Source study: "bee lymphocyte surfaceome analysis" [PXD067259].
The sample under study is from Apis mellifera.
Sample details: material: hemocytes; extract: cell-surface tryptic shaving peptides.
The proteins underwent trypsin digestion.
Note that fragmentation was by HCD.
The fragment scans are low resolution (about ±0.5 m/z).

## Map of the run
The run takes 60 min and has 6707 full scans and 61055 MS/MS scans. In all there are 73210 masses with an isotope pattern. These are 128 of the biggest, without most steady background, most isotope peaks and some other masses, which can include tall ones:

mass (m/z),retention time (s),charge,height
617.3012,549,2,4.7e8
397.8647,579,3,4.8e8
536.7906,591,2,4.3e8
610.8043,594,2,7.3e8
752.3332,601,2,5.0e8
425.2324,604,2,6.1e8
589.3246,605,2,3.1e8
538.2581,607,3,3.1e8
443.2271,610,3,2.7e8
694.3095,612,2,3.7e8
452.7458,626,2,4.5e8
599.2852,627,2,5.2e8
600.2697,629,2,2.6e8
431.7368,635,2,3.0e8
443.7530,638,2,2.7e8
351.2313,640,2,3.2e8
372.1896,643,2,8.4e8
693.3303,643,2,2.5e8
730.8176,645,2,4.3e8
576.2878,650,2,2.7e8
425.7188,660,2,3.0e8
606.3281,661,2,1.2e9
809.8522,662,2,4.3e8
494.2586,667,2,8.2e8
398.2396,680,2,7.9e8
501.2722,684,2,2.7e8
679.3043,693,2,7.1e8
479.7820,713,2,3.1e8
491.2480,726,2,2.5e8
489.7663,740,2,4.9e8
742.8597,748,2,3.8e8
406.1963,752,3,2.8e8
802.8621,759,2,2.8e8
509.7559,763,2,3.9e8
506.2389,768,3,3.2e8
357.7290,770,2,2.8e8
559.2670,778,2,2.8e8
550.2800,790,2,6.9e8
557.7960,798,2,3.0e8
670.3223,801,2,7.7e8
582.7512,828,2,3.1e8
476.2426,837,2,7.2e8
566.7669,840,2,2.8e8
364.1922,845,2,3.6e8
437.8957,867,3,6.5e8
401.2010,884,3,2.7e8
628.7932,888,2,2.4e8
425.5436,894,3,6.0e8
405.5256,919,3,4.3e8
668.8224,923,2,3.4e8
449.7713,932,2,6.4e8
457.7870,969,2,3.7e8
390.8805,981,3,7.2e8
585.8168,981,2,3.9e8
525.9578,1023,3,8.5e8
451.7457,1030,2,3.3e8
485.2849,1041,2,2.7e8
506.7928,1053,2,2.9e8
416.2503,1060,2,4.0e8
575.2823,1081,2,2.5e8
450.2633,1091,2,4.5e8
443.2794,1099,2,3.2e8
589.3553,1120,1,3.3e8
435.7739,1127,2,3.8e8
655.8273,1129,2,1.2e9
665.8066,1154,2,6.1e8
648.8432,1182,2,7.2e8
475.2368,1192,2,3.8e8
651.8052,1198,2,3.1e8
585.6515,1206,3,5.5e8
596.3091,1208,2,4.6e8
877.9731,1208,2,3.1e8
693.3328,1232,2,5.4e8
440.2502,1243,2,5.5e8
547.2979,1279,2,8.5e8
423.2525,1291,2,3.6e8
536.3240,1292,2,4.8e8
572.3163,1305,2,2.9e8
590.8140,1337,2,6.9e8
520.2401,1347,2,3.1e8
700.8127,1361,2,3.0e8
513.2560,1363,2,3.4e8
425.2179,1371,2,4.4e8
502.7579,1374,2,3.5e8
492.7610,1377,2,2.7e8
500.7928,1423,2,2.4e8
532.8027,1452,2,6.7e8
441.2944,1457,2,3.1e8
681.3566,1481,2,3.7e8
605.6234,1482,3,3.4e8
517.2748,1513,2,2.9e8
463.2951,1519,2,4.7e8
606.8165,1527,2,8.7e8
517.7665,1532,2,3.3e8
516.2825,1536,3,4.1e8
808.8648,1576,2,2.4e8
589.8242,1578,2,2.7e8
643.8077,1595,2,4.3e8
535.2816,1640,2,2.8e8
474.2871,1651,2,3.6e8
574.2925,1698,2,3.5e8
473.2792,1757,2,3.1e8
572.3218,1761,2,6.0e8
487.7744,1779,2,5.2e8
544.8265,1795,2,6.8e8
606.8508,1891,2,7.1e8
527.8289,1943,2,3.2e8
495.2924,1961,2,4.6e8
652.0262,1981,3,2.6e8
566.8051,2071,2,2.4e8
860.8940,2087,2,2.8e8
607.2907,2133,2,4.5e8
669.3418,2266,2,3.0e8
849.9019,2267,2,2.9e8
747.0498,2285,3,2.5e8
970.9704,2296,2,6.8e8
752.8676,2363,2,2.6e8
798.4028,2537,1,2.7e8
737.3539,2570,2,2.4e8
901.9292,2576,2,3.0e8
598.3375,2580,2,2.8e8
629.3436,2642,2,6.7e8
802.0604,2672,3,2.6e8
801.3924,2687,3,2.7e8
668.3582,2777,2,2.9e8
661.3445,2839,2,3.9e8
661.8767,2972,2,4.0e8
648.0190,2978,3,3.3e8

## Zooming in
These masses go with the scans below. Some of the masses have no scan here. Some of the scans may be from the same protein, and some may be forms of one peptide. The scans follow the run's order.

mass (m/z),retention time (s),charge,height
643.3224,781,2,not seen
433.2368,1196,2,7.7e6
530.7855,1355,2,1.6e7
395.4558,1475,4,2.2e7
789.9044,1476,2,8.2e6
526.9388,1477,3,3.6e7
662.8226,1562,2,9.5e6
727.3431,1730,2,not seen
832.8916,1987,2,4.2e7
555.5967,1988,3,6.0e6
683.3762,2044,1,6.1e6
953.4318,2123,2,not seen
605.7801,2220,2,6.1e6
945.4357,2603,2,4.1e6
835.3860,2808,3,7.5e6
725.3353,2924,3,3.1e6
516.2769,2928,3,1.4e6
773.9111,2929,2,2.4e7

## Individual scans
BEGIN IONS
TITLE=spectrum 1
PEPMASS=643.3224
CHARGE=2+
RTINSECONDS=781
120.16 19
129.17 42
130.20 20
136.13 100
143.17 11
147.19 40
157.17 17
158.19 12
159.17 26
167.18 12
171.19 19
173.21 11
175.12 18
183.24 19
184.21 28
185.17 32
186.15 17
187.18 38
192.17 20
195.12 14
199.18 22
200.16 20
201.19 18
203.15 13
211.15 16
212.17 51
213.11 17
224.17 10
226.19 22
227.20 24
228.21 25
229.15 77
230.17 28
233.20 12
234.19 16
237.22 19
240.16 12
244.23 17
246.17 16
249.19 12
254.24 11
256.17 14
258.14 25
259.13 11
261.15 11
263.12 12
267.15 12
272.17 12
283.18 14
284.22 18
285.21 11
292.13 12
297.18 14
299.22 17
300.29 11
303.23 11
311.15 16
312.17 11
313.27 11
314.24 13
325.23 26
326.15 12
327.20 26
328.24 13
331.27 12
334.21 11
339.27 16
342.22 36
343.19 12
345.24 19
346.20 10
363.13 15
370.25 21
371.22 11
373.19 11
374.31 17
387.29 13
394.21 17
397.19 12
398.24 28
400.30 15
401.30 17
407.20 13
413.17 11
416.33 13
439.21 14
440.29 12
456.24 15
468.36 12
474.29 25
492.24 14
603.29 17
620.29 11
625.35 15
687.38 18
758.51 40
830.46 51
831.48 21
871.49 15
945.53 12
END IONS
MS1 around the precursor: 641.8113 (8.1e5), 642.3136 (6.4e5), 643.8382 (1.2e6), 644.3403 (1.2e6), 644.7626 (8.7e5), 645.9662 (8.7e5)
Proposed peptide: NNLNPIQEESK - 99%
From: Nuclear export mediator factor NEMF homolog isoform X1 (LOC412408, A0A7M7R8I6)
Labelled peaks: y1-H2O+ = 129.17; y1+ = 147.19; b2-H2O+ = 211.15; b2-NH3+ = 212.17; b2+ = 229.15; y2+ = 234.19; a3+ = 314.24; b3-NH3+ = 325.23; b3+ = 342.22; y3+ = 363.13; b4-NH3+ = 439.21; b4+ = 456.24; y4+ = 492.24; y5+ = 620.29; y7+ = 830.46; y7+ isotope = 831.48

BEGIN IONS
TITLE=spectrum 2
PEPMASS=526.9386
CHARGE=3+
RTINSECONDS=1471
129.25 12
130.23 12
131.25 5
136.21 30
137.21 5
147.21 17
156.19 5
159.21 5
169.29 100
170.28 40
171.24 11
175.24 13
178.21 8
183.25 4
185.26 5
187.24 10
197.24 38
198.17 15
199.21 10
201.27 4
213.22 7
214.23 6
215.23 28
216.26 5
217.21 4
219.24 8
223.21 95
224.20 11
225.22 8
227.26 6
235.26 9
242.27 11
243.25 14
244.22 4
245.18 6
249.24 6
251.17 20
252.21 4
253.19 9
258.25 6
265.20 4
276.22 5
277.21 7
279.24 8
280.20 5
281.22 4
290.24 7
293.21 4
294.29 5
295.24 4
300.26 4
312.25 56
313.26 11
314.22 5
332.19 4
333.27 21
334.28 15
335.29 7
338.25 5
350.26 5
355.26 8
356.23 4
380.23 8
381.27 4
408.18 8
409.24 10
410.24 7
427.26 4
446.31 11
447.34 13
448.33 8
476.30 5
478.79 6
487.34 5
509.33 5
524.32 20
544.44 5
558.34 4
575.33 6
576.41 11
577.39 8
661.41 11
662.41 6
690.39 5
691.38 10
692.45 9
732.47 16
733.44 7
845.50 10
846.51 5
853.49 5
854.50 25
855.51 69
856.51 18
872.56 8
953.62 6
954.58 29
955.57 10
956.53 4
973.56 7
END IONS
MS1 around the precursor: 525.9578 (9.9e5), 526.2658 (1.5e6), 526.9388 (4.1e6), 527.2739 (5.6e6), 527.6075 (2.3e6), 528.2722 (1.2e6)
Proposed peptide: SYELIQIAHPDHR - 99%
From: Uncharacterized protein LOC409180 isoform X1 (LOC409180, A0A7M7IMH5)
Labelled peaks: Imm-Y = 136.21; y1+ = 175.24; a2+ = 223.21; b2+ = 251.17; y2+ = 312.25; b3+ = 380.23; y3-H2O+ = 409.24; y3+ = 427.26; y8++ = 487.34; y4+ = 524.32; y5+ = 661.41; y6+ = 732.47; y6+ isotope = 733.44; y7+ = 845.50; y7+ isotope = 846.51; y8+ = 973.56

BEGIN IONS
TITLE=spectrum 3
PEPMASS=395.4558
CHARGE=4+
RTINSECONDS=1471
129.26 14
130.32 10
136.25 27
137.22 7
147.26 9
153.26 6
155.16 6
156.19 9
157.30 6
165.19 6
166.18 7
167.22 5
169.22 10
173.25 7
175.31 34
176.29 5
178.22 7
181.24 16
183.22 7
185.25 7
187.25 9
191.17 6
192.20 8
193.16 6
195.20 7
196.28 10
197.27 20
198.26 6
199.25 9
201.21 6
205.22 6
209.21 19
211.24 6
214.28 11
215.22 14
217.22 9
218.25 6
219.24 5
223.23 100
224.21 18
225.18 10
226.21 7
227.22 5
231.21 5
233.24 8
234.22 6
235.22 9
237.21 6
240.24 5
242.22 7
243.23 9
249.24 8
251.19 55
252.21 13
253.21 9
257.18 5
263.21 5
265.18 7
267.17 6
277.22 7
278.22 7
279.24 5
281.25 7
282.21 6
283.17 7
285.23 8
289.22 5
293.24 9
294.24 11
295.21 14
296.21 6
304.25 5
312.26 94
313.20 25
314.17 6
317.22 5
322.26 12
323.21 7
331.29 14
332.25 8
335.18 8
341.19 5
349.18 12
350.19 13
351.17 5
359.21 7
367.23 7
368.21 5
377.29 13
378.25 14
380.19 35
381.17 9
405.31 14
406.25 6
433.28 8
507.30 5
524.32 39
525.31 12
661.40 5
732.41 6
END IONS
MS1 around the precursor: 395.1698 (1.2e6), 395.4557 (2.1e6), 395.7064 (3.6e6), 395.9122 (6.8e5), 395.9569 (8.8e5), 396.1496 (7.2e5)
The same neutral mass as scan 2, in a different charge state and at about the same time. Shared peaks include scan 2's b2+, b3+, y1+, y2+, y4+, y5+ and y6+.
Proposed peptide: SYELIQIAHPDHR - 99%
From: Uncharacterized protein LOC409180 isoform X1 (LOC409180, A0A7M7IMH5)
Labelled peaks: Imm-Y = 136.25; y1+ = 175.31; y3++ = 214.28; a2+ = 223.23; b2+ = 251.19; y2-H2O+ = 294.24; y2-NH3+ = 295.21; y2+ = 312.26; y5++ = 331.29; b3+ = 380.19; b3+ isotope = 381.17; y4+ = 524.32; y4+ isotope = 525.31; y5+ = 661.40; y6+ = 732.41

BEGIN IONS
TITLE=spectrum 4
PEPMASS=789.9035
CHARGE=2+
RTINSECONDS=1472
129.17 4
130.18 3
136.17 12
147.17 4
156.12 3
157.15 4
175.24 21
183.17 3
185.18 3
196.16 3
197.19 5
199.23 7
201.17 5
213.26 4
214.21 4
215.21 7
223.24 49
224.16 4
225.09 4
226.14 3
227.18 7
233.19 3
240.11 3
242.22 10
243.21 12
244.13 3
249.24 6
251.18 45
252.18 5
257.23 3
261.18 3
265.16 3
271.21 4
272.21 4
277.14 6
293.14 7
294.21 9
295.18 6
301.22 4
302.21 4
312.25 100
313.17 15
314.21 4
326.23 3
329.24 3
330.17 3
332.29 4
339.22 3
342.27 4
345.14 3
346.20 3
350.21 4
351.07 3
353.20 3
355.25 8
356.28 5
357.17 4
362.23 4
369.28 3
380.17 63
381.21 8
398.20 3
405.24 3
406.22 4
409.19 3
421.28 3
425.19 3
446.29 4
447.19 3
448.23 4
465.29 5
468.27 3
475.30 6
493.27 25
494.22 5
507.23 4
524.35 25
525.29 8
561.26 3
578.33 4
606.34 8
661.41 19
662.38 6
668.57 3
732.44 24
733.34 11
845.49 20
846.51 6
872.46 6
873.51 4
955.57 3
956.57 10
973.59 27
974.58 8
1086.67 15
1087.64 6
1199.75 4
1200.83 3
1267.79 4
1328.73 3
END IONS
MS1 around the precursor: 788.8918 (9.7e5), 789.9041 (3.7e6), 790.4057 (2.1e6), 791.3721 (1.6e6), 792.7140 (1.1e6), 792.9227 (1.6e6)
Same neutral mass as scan 2, in a different charge state and at about the same time. Recurring here: that scan's b3+, y1+, y2+, y4+, y5+, y6+, y7+ and y8+.
Proposed peptide: SYELIQIAHPDHR - 99%
From: Uncharacterized protein LOC409180 isoform X1 (LOC409180, A0A7M7IMH5)
Labelled peaks: Imm-Y = 136.17; y1-H2O+ = 157.15; y1+ = 175.24; a2+ = 223.24; b2-H2O+ = 233.19; b2+ = 251.18; y2-H2O+ = 294.21; y2+ = 312.25; b3-H2O+ = 362.23; b3+ = 380.17; b3+ isotope = 381.21; a4+ = 465.29; b4-H2O+ = 475.30; b4+ = 493.27; b4+ isotope = 494.22; y4+ = 524.35; y4+ isotope = 525.29; a5+ = 578.33; b5+ = 606.34; y5+ = 661.41; y5+ isotope = 662.38; y6+ = 732.44; y6+ isotope = 733.34; y7+ = 845.49; y7+ isotope = 846.51; y8-H2O+ = 955.57; y8-NH3+ = 956.57; y8+ = 973.59; y8+ isotope = 974.58; y9+ = 1086.67; y9+ isotope = 1087.64; y10+ = 1199.75; y10+ isotope = 1200.83; b11+ = 1267.79; y11+ = 1328.73

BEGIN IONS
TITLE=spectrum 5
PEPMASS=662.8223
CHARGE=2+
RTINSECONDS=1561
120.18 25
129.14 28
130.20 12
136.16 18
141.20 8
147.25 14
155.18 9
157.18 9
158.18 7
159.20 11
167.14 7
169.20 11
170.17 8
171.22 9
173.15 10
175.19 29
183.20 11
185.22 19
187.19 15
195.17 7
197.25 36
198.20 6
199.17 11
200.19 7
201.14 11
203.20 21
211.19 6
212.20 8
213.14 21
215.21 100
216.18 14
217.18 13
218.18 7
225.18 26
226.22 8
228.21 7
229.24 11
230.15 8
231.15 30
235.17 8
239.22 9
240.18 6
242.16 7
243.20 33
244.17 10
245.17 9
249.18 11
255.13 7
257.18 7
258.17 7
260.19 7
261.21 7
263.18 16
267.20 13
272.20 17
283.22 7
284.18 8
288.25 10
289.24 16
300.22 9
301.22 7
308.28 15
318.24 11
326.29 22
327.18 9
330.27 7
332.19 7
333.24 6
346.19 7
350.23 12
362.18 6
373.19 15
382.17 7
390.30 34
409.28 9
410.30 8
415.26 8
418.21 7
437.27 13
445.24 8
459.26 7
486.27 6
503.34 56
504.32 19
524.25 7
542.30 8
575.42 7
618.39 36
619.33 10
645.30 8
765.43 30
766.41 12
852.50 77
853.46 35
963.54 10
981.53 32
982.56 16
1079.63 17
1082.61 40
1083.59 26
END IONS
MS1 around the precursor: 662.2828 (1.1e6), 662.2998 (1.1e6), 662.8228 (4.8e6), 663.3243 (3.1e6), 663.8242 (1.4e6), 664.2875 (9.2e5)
Proposed peptide: ELTESFDITNR - 99%
From: Secapin-3 (H9KB88)
Labelled peaks: Imm-F = 120.18; y1-H2O+ = 157.18; y1+ = 175.19; a2+ = 215.21; b2-H2O+ = 225.18; b2+ = 243.20; y2-NH3+ = 272.20; y2+ = 289.24; b3-H2O+ = 326.29; y3+ = 390.30; a4+ = 445.24; y4-NH3+ = 486.27; y4+ = 503.34; y4+ isotope = 504.32; b5-H2O+ = 542.30; y5+ = 618.39; y5+ isotope = 619.33; y6+ = 765.43; y6+ isotope = 766.41; y7+ = 852.50; y7+ isotope = 853.46; y8-H2O+ = 963.54; y8+ = 981.53; y8+ isotope = 982.56; y9+ = 1082.61; y9+ isotope = 1083.59

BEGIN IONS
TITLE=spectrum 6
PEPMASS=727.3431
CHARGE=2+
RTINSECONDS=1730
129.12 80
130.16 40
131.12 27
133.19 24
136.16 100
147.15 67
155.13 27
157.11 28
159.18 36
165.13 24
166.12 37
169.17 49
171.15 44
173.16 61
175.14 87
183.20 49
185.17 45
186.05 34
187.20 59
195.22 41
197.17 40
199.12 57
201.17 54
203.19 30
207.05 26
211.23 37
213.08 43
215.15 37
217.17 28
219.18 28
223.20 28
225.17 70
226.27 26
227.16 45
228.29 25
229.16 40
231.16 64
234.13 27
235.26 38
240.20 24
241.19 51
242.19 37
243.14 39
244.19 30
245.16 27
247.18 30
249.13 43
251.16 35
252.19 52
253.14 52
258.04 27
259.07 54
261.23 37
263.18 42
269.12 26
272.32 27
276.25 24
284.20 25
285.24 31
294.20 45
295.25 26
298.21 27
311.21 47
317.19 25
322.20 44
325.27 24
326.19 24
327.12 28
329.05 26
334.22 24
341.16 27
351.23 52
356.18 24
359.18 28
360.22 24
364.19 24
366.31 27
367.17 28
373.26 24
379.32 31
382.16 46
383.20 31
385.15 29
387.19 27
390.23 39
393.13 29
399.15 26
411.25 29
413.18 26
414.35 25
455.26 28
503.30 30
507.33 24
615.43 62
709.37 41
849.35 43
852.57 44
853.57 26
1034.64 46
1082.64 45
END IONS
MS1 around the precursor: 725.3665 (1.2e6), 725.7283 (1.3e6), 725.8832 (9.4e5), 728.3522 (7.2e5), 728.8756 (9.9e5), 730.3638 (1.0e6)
Against scan 5, the neutral mass is about 129.04 Da heavier. The peaks in common include scan 5's y1+, y3+, y4+, y7+ and y9+.
Proposed peptide: EELTESFDITNR - 90%
From: Secapin-3 (H9KB88)
Labelled peaks: y1-H2O+ = 157.11; y1+ = 175.14; a2+ = 231.16; b2-H2O+ = 241.19; b2+ = 259.07; y3-NH3+ = 373.26; y3+ = 390.23; b4-H2O+ = 455.26; y4+ = 503.30; y7+ = 852.57; y7+ isotope = 853.57; y9+ = 1082.64

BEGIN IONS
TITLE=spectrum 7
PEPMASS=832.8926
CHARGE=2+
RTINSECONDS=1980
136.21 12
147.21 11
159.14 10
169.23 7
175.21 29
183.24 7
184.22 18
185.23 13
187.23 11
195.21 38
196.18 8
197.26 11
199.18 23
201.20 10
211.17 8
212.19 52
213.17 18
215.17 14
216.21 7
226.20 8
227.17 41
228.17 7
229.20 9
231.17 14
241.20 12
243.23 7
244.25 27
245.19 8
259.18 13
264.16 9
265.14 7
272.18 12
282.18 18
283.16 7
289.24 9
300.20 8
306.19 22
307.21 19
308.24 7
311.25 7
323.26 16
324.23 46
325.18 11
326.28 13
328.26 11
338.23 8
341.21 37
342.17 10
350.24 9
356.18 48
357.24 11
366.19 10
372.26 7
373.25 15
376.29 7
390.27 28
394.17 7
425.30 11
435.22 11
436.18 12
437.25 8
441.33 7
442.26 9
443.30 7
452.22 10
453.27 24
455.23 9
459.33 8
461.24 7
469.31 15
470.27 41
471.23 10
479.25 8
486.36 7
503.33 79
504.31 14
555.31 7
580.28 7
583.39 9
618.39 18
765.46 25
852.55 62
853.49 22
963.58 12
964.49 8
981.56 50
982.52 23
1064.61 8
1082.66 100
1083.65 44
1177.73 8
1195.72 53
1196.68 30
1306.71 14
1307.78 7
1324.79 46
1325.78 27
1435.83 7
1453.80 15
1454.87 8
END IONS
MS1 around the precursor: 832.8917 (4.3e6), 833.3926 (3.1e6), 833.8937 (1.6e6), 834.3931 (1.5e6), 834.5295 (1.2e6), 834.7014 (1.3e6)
Compared with scan 6, this peptide measures about 211.10 Da heavier. Recurring here: scan 6's y1+, y3+, y4+, y7+ and y9+. Moved by the same mass: that scan's b2+ to 470.27 (b4+ here).
Proposed peptide: NPEELTESFDITNR - 99%
From: Secapin-3 (H9KB88)
Labelled peaks: y1+ = 175.21; a2+ = 184.22; b2-NH3+ = 195.21; b2+ = 212.19; y2-NH3+ = 272.18; y2+ = 289.24; b3-H2O+ = 323.26; b3-NH3+ = 324.23; b3+ = 341.21; y3-H2O+ = 372.26; y3-NH3+ = 373.25; y3+ = 390.27; a4+ = 442.26; b4-H2O+ = 452.22; b4-NH3+ = 453.27; b4+ = 470.27; b4+ isotope = 471.23; y4-NH3+ = 486.36; y4+ = 503.33; y4+ isotope = 504.31; a5+ = 555.31; b5+ = 583.39; y5+ = 618.39; y6+ = 765.46; y7+ = 852.55; y7+ isotope = 853.49; y8-H2O+ = 963.58; y8+ = 981.56; y8+ isotope = 982.52; y9-H2O+ = 1064.61; y9+ = 1082.66; y9+ isotope = 1083.65; y10-H2O+ = 1177.73; y10+ = 1195.72; y10+ isotope = 1196.68; y11-H2O+ = 1306.71; y11+ = 1324.79; y11+ isotope = 1325.78; y12-H2O+ = 1435.83; y12+ = 1453.80; y12+ isotope = 1454.87

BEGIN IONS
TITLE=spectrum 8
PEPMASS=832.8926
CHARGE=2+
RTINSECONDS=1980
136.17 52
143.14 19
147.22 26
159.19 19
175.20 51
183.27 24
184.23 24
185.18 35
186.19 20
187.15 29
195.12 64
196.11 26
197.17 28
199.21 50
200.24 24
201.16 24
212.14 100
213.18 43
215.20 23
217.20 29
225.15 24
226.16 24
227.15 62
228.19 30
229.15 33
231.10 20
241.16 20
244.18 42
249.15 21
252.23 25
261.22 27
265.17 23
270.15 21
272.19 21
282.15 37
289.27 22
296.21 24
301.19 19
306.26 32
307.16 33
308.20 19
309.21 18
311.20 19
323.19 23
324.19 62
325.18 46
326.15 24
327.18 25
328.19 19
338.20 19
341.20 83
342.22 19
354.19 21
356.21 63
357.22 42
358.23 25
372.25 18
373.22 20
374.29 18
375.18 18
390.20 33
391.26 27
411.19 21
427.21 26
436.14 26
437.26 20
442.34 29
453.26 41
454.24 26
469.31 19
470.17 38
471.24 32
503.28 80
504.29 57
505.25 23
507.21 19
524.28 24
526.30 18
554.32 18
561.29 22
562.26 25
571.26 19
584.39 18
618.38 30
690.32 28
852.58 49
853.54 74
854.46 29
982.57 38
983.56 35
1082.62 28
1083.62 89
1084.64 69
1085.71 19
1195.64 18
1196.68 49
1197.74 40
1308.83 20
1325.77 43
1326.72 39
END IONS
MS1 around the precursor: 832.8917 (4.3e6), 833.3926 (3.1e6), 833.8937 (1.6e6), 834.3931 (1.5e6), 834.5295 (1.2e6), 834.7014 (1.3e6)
The same precursor as scan 7 and at about the same time. Shared peaks include scan 7's y1+, y2+, y3+, y4+, y5+, y7+, y9+ and y10+.
Proposed peptide: NPEELTESFDITNR - 99%
From: Secapin-3 (H9KB88)
Labelled peaks: y1+ = 175.20; a2+ = 184.23; b2-NH3+ = 195.12; b2+ = 212.14; y2-NH3+ = 272.19; y2+ = 289.27; b3-H2O+ = 323.19; b3-NH3+ = 324.19; b3+ = 341.20; y3-H2O+ = 372.25; y3-NH3+ = 373.22; y3+ = 390.20; a4+ = 442.34; b4-NH3+ = 453.26; b4+ = 470.17; y4+ = 503.28; y5+ = 618.38; y7+ = 852.58; y9+ = 1082.62; y10+ = 1195.64

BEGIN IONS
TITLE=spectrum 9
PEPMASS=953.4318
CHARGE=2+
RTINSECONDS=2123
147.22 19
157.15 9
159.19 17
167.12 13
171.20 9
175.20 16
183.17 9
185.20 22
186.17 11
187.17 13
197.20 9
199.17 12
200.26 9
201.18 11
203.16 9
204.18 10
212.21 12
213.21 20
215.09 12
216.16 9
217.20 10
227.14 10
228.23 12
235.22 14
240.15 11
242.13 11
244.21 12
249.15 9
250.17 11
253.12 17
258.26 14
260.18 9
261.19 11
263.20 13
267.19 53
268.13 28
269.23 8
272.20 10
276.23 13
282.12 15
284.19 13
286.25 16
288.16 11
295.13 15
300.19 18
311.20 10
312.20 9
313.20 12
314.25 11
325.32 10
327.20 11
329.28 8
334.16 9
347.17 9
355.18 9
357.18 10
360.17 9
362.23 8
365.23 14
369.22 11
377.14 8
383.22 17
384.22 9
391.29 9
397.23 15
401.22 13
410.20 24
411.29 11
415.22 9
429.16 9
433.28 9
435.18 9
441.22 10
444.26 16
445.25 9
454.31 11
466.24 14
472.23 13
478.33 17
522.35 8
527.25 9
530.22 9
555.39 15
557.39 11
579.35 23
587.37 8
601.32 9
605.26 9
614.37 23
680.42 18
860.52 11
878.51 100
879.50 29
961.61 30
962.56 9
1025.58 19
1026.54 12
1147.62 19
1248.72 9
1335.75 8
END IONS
Proposed peptide: FFDPSTWM[Oxidation]PTTTTTEK - 99%
From: Secapin-3 (H9KB88)
Labelled peaks: y1+ = 147.22; Imm-W = 159.19; a2+ = 267.19; y2+ = 276.23; b2+ = 295.13; y3+ = 377.14; b3+ = 410.20; y4+ = 478.33; y5+ = 579.35; y6+ = 680.42; y8-H2O+ = 860.52; y8+ = 878.51; y8+ isotope = 879.50; y9+ = 1025.58; y9+ isotope = 1026.54

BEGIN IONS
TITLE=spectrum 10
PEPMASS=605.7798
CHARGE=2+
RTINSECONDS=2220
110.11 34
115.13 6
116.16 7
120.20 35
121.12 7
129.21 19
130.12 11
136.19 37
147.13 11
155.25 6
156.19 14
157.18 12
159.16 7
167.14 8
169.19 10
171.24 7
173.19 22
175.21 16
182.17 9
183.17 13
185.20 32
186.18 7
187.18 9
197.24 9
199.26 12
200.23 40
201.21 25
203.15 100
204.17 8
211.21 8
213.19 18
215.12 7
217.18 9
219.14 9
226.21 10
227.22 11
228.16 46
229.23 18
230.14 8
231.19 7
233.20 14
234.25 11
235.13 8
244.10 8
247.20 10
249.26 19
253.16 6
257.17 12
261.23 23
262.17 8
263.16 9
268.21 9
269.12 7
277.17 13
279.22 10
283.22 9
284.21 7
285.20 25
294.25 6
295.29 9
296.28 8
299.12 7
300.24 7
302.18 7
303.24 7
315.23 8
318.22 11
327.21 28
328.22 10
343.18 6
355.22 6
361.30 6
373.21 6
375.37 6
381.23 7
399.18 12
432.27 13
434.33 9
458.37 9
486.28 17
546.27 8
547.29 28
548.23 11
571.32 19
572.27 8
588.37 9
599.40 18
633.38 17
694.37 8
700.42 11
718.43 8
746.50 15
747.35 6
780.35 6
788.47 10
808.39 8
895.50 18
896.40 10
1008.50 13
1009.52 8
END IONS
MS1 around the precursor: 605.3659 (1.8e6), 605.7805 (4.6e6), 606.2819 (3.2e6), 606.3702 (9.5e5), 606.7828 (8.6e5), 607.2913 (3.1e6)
Proposed peptide: ISNFHFFDPS - 99%
From: Secapin-3 (H9KB88)
Labelled peaks: Imm-H = 110.11; Imm-F = 120.20; a2+ = 173.19; b2-H2O+ = 183.17; y2-H2O+ = 185.20; y2+ = 203.15; b3+ = 315.23; y3+ = 318.22; y6++ = 375.37; a4+ = 434.33; b5+ = 599.40; b6+ = 746.50; b6+ isotope = 747.35; b8+ = 1008.50; b8+ isotope = 1009.52

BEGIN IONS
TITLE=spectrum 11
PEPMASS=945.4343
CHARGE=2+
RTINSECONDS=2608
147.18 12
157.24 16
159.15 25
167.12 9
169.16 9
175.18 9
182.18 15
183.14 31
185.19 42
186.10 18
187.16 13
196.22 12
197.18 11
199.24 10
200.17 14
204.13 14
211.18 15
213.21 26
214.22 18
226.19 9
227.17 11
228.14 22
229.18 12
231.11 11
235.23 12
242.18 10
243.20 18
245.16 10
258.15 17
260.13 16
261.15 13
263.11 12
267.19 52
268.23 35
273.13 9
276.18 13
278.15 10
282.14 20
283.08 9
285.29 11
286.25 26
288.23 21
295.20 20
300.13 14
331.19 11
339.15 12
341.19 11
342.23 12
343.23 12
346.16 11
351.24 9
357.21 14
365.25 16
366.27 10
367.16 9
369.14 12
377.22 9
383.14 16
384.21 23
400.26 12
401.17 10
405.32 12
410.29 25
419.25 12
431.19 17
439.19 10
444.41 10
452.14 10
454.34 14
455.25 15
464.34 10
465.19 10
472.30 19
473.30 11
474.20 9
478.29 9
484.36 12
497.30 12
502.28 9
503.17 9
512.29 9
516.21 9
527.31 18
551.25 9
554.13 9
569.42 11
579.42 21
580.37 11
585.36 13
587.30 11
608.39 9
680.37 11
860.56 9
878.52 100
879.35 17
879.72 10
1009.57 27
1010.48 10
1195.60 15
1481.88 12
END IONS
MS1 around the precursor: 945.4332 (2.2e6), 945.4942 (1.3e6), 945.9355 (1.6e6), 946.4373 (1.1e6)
Relative to scan 9, the neutral mass is about 15.99 Da lighter. Recurring here: scan 9's b3+, y1+, y2+, y3+, y4+, y5+, y6+ and y8+. Shifted by that mass: scan 9's y9+ to 1009.57.
Proposed peptide: FFDPSTWMPTTTTTEK - 99%
From: Secapin-3 (H9KB88)
Labelled peaks: y1+ = 147.18; Imm-W = 159.15; a2+ = 267.19; y2+ = 276.18; b2+ = 295.20; y3+ = 377.22; b3+ = 410.29; y4+ = 478.29; y5+ = 579.42; y6+ = 680.37; y8+ = 878.52; y8+ isotope = 879.35; y9+ = 1009.57; y9+ isotope = 1010.48; y10+ = 1195.60

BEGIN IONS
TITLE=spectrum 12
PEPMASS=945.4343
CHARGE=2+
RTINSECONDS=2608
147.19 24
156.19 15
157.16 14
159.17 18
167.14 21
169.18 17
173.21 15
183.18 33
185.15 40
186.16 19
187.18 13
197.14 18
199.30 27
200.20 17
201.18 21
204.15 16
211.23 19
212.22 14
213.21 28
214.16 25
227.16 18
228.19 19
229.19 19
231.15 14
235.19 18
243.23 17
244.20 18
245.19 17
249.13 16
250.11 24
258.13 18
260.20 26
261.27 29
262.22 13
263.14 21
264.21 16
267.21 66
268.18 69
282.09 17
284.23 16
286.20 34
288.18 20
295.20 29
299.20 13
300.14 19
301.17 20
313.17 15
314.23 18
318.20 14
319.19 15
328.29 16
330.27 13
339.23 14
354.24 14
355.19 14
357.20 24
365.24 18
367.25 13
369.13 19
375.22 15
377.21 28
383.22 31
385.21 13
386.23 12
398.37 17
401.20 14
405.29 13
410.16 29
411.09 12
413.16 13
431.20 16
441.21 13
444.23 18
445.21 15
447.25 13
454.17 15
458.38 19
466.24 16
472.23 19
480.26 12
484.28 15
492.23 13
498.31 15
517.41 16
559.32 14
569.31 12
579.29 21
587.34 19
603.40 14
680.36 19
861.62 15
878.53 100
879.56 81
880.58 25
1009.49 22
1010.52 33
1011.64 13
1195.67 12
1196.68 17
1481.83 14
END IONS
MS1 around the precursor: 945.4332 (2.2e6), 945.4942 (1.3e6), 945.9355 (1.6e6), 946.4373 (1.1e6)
The same precursor as scan 11 and at about the same time. Shared peaks include that scan's b3+, y1+, y3+, y5+, y6+, y8+, y9+ and y10+.
Proposed peptide: FFDPSTWMPTTTTTEK - 99%
From: Secapin-3 (H9KB88)
Labelled peaks: y1+ = 147.19; Imm-W = 159.17; y2-H2O+ = 258.13; a2+ = 267.21; b2+ = 295.20; y3+ = 377.21; b3+ = 410.16; y5+ = 579.29; y6+ = 680.36; y8+ = 878.53; y9+ = 1009.49; y10+ = 1195.67

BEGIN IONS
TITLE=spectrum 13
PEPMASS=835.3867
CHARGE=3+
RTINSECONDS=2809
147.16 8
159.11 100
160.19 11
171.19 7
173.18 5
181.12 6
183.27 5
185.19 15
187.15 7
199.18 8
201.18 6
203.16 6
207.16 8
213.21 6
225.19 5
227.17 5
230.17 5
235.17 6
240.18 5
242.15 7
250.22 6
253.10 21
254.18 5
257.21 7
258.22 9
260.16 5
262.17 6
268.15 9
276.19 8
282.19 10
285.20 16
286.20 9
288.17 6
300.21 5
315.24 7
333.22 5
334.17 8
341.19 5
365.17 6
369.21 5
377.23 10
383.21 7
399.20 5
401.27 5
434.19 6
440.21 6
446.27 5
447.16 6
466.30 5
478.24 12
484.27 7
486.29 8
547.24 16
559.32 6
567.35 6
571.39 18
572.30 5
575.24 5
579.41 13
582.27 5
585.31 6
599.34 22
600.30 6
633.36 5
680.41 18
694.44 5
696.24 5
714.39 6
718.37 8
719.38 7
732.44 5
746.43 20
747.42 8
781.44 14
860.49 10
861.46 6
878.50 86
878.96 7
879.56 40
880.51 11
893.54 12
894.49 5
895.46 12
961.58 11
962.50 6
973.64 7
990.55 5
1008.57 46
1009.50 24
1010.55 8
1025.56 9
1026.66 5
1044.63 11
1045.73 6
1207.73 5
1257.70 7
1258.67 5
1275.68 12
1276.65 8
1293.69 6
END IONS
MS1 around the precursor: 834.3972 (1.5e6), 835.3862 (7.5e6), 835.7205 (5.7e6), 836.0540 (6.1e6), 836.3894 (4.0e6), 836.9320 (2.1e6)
Compared with scan 9, this peptide measures about 598.29 Da heavier. Shared peaks include scan 9's y1+, y2+, y3+, y4+, y5+, y6+, y8+ and y9+. Moved by the same mass: scan 9's b2+ to 893.54 (b7+ here), b3+ to 1008.57 (b8+ here).
Proposed peptide: ISNFHFFDPSTWM[Oxidation]PTTTTTEK - 95%
From: Secapin-3 (H9KB88)
Labelled peaks: y1+ = 147.16; Imm-W = 159.11; a2+ = 173.18; b2+ = 201.18; y2-H2O+ = 258.22; y2+ = 276.19; b3+ = 315.24; y3+ = 377.23; y4+ = 478.24; a5+ = 571.39; y5+ = 579.41; b5+ = 599.34; b5+ isotope = 600.30; y6+ = 680.41; b6+ = 746.43; b6+ isotope = 747.42; y7+ = 781.44; y8-H2O+ = 860.49; y8+ = 878.50; b7+ = 893.54; b7+ isotope = 894.49; b8+ = 1008.57; b8+ isotope = 1009.50; y9+ = 1025.56; y9+ isotope = 1026.66; b11-H2O+ = 1275.68; b11+ = 1293.69

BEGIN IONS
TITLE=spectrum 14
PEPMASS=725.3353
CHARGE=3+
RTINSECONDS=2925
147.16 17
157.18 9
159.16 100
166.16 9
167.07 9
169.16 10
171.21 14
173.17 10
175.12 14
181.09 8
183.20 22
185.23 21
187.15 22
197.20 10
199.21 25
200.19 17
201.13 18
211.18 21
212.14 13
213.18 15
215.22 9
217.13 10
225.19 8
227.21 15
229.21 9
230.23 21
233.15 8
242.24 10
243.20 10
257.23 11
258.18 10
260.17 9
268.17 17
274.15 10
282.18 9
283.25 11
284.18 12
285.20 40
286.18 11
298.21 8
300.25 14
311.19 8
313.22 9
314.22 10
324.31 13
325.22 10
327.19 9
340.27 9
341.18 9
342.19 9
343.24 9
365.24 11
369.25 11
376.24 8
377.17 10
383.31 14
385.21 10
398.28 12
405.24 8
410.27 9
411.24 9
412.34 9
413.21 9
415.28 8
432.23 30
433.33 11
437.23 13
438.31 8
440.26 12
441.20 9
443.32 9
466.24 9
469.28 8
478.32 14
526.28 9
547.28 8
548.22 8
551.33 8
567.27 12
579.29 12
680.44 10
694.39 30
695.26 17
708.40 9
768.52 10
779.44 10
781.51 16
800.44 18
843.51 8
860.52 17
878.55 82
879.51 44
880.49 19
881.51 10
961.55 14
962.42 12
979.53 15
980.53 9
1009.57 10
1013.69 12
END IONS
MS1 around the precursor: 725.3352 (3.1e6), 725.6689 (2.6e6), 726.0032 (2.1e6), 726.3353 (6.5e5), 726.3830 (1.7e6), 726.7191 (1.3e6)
Compared with scan 11, the neutral mass is about 284.13 Da heavier. Recurring here: scan 11's y1+, y4+, y6+, y8+ and y9+. Moved by the same mass: that scan's b3+ to 694.39 (b5+ here).
Proposed peptide: FHFFDPSTWMPTTTTTEK - 99%
From: Secapin-3 (H9KB88)
Labelled peaks: y1+ = 147.16; Imm-W = 159.16; a2+ = 257.23; b2+ = 285.20; b3+ = 432.23; b3+ isotope = 433.33; y4+ = 478.32; a4+ = 551.33; y5+ or b4+ = 579.29; y6+ = 680.44; b5+ = 694.39; b5+ isotope = 695.26; y7+ = 781.51; y8-H2O+ or b7-H2O+ = 860.52; y8+ = 878.55; y8+ isotope = 879.51; b8-H2O+ = 961.55; b8+ = 979.53; b8+ isotope = 980.53; y9+ = 1009.57

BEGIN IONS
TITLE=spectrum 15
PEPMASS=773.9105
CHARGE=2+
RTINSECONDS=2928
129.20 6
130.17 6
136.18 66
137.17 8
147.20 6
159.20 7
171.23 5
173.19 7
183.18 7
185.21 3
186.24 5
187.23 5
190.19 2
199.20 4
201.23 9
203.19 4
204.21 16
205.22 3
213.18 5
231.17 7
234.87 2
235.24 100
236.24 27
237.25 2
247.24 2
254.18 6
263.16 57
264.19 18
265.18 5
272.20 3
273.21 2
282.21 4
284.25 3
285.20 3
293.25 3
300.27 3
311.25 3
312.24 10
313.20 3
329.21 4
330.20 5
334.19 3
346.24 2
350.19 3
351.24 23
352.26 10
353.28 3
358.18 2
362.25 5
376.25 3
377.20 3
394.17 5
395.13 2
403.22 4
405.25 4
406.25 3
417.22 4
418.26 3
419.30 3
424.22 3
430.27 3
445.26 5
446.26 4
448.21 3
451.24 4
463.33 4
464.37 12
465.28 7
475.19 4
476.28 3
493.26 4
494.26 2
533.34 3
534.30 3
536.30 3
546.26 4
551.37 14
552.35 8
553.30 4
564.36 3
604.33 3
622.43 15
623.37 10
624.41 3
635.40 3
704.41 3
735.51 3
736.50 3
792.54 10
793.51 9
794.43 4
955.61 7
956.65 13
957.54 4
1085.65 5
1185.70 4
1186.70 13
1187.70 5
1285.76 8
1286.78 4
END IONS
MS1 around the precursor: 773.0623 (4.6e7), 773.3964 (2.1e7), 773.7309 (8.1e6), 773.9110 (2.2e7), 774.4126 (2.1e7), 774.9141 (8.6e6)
Proposed peptide: YVVTEYGIASLFGK - 99%
From: Uncharacterized protein LOC409180 isoform X1 (LOC409180, A0A7M7IMH5)
Labelled peaks: y1-H2O+ = 129.20; y1-NH3+ = 130.17; y1+ = 147.20; y2-H2O+ = 186.24; y2-NH3+ = 187.23; y2+ = 204.21; a2+ = 235.24; b2+ = 263.16; y3+ = 351.24; b3+ = 362.25; b4-H2O+ = 445.26; b4+ = 463.33; y4+ = 464.37; y5-H2O+ = 533.34; y5+ = 551.37; a5+ = 564.36; y6+ = 622.43; y7+ = 735.51; y8+ = 792.54; y9+ = 955.61; y11+ = 1185.70

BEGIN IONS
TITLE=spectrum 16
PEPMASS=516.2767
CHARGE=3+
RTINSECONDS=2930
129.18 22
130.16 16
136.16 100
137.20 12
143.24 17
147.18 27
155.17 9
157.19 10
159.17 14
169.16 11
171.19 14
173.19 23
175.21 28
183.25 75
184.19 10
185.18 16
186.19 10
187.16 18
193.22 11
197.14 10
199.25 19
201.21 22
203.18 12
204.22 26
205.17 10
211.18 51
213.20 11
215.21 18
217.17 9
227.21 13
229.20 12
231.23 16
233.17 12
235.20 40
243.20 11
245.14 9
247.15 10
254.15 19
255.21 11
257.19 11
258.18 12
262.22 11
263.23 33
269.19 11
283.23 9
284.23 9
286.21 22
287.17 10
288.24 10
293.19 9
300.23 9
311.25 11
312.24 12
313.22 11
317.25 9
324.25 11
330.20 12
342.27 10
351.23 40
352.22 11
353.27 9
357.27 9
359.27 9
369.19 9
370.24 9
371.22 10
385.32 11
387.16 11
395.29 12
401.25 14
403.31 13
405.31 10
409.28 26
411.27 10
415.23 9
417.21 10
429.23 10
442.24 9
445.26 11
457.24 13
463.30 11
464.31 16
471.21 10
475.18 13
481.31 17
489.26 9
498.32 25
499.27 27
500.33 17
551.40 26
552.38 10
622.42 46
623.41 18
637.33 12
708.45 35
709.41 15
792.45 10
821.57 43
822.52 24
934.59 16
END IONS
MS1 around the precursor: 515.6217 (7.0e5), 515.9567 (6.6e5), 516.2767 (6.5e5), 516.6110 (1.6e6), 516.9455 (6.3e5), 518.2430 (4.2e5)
Same neutral mass as scan 15, at another charge and at about the same time. Shared peaks include scan 15's b2+, y1+, y2+, y3+, y4+, y5+, y6+ and y8+.
Proposed peptide: YVVTEYGIASLFGK - 99%
From: Uncharacterized protein LOC409180 isoform X1 (LOC409180, A0A7M7IMH5)
Labelled peaks: y1-H2O+ = 129.18; Imm-Y = 136.16; y1+ = 147.18; y2-NH3+ = 187.16; y2+ = 204.22; a2+ = 235.20; b2+ = 263.23; y3+ = 351.23; y3+ isotope = 352.22; b4-H2O+ = 445.26; b4+ or b8++ = 463.30; y4+ = 464.31; y5+ = 551.40; y5+ isotope = 552.38; y6+ = 622.42; y6+ isotope = 623.41; y8+ = 792.45

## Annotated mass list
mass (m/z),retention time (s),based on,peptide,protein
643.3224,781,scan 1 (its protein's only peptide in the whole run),NNLNPIQEESK,Nuclear export mediator factor NEMF homolog isoform X1 (A0A7M7R8I6) (rests on one peptide)
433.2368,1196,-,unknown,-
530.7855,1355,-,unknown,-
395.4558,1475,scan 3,SYELIQIAHPDHR,Uncharacterized protein LOC409180 isoform X1 (A0A7M7IMH5)
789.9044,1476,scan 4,SYELIQIAHPDHR,Uncharacterized protein LOC409180 isoform X1 (A0A7M7IMH5)
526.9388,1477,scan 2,SYELIQIAHPDHR,Uncharacterized protein LOC409180 isoform X1 (A0A7M7IMH5)
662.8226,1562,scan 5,ELTESFDITNR,Secapin-3 (H9KB88)
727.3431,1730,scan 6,EELTESFDITNR,Secapin-3 (H9KB88)
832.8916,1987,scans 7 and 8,NPEELTESFDITNR,Secapin-3 (H9KB88)
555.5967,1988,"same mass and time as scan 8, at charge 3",NPEELTESFDITNR,Secapin-3 (H9KB88)
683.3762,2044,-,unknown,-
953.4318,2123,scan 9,FFDPSTWM[Oxidation]PTTTTTEK,Secapin-3 (H9KB88)
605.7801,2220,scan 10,ISNFHFFDPS,Secapin-3 (H9KB88)
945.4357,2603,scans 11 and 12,FFDPSTWMPTTTTTEK,Secapin-3 (H9KB88)
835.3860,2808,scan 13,ISNFHFFDPSTWM[Oxidation]PTTTTTEK,Secapin-3 (H9KB88)
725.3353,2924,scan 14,FHFFDPSTWMPTTTTTEK,Secapin-3 (H9KB88)
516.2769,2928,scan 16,YVVTEYGIASLFGK,Uncharacterized protein LOC409180 isoform X1 (A0A7M7IMH5)
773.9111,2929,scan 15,YVVTEYGIASLFGK,Uncharacterized protein LOC409180 isoform X1 (A0A7M7IMH5)

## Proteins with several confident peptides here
- Scans 2, 3, 4, 15 and 16: 2 peptides of Uncharacterized protein LOC409180 isoform X1 (LOC409180, A0A7M7IMH5). These scans cover residues 433-446 and 452-464 of its 481 residues.
- Scans 5, 6, 7, 8, 9, 10, 11, 12, 13 and 14: 7 peptides of Secapin-3 (H9KB88). These scans cover residues 56-90 of its 115 residues.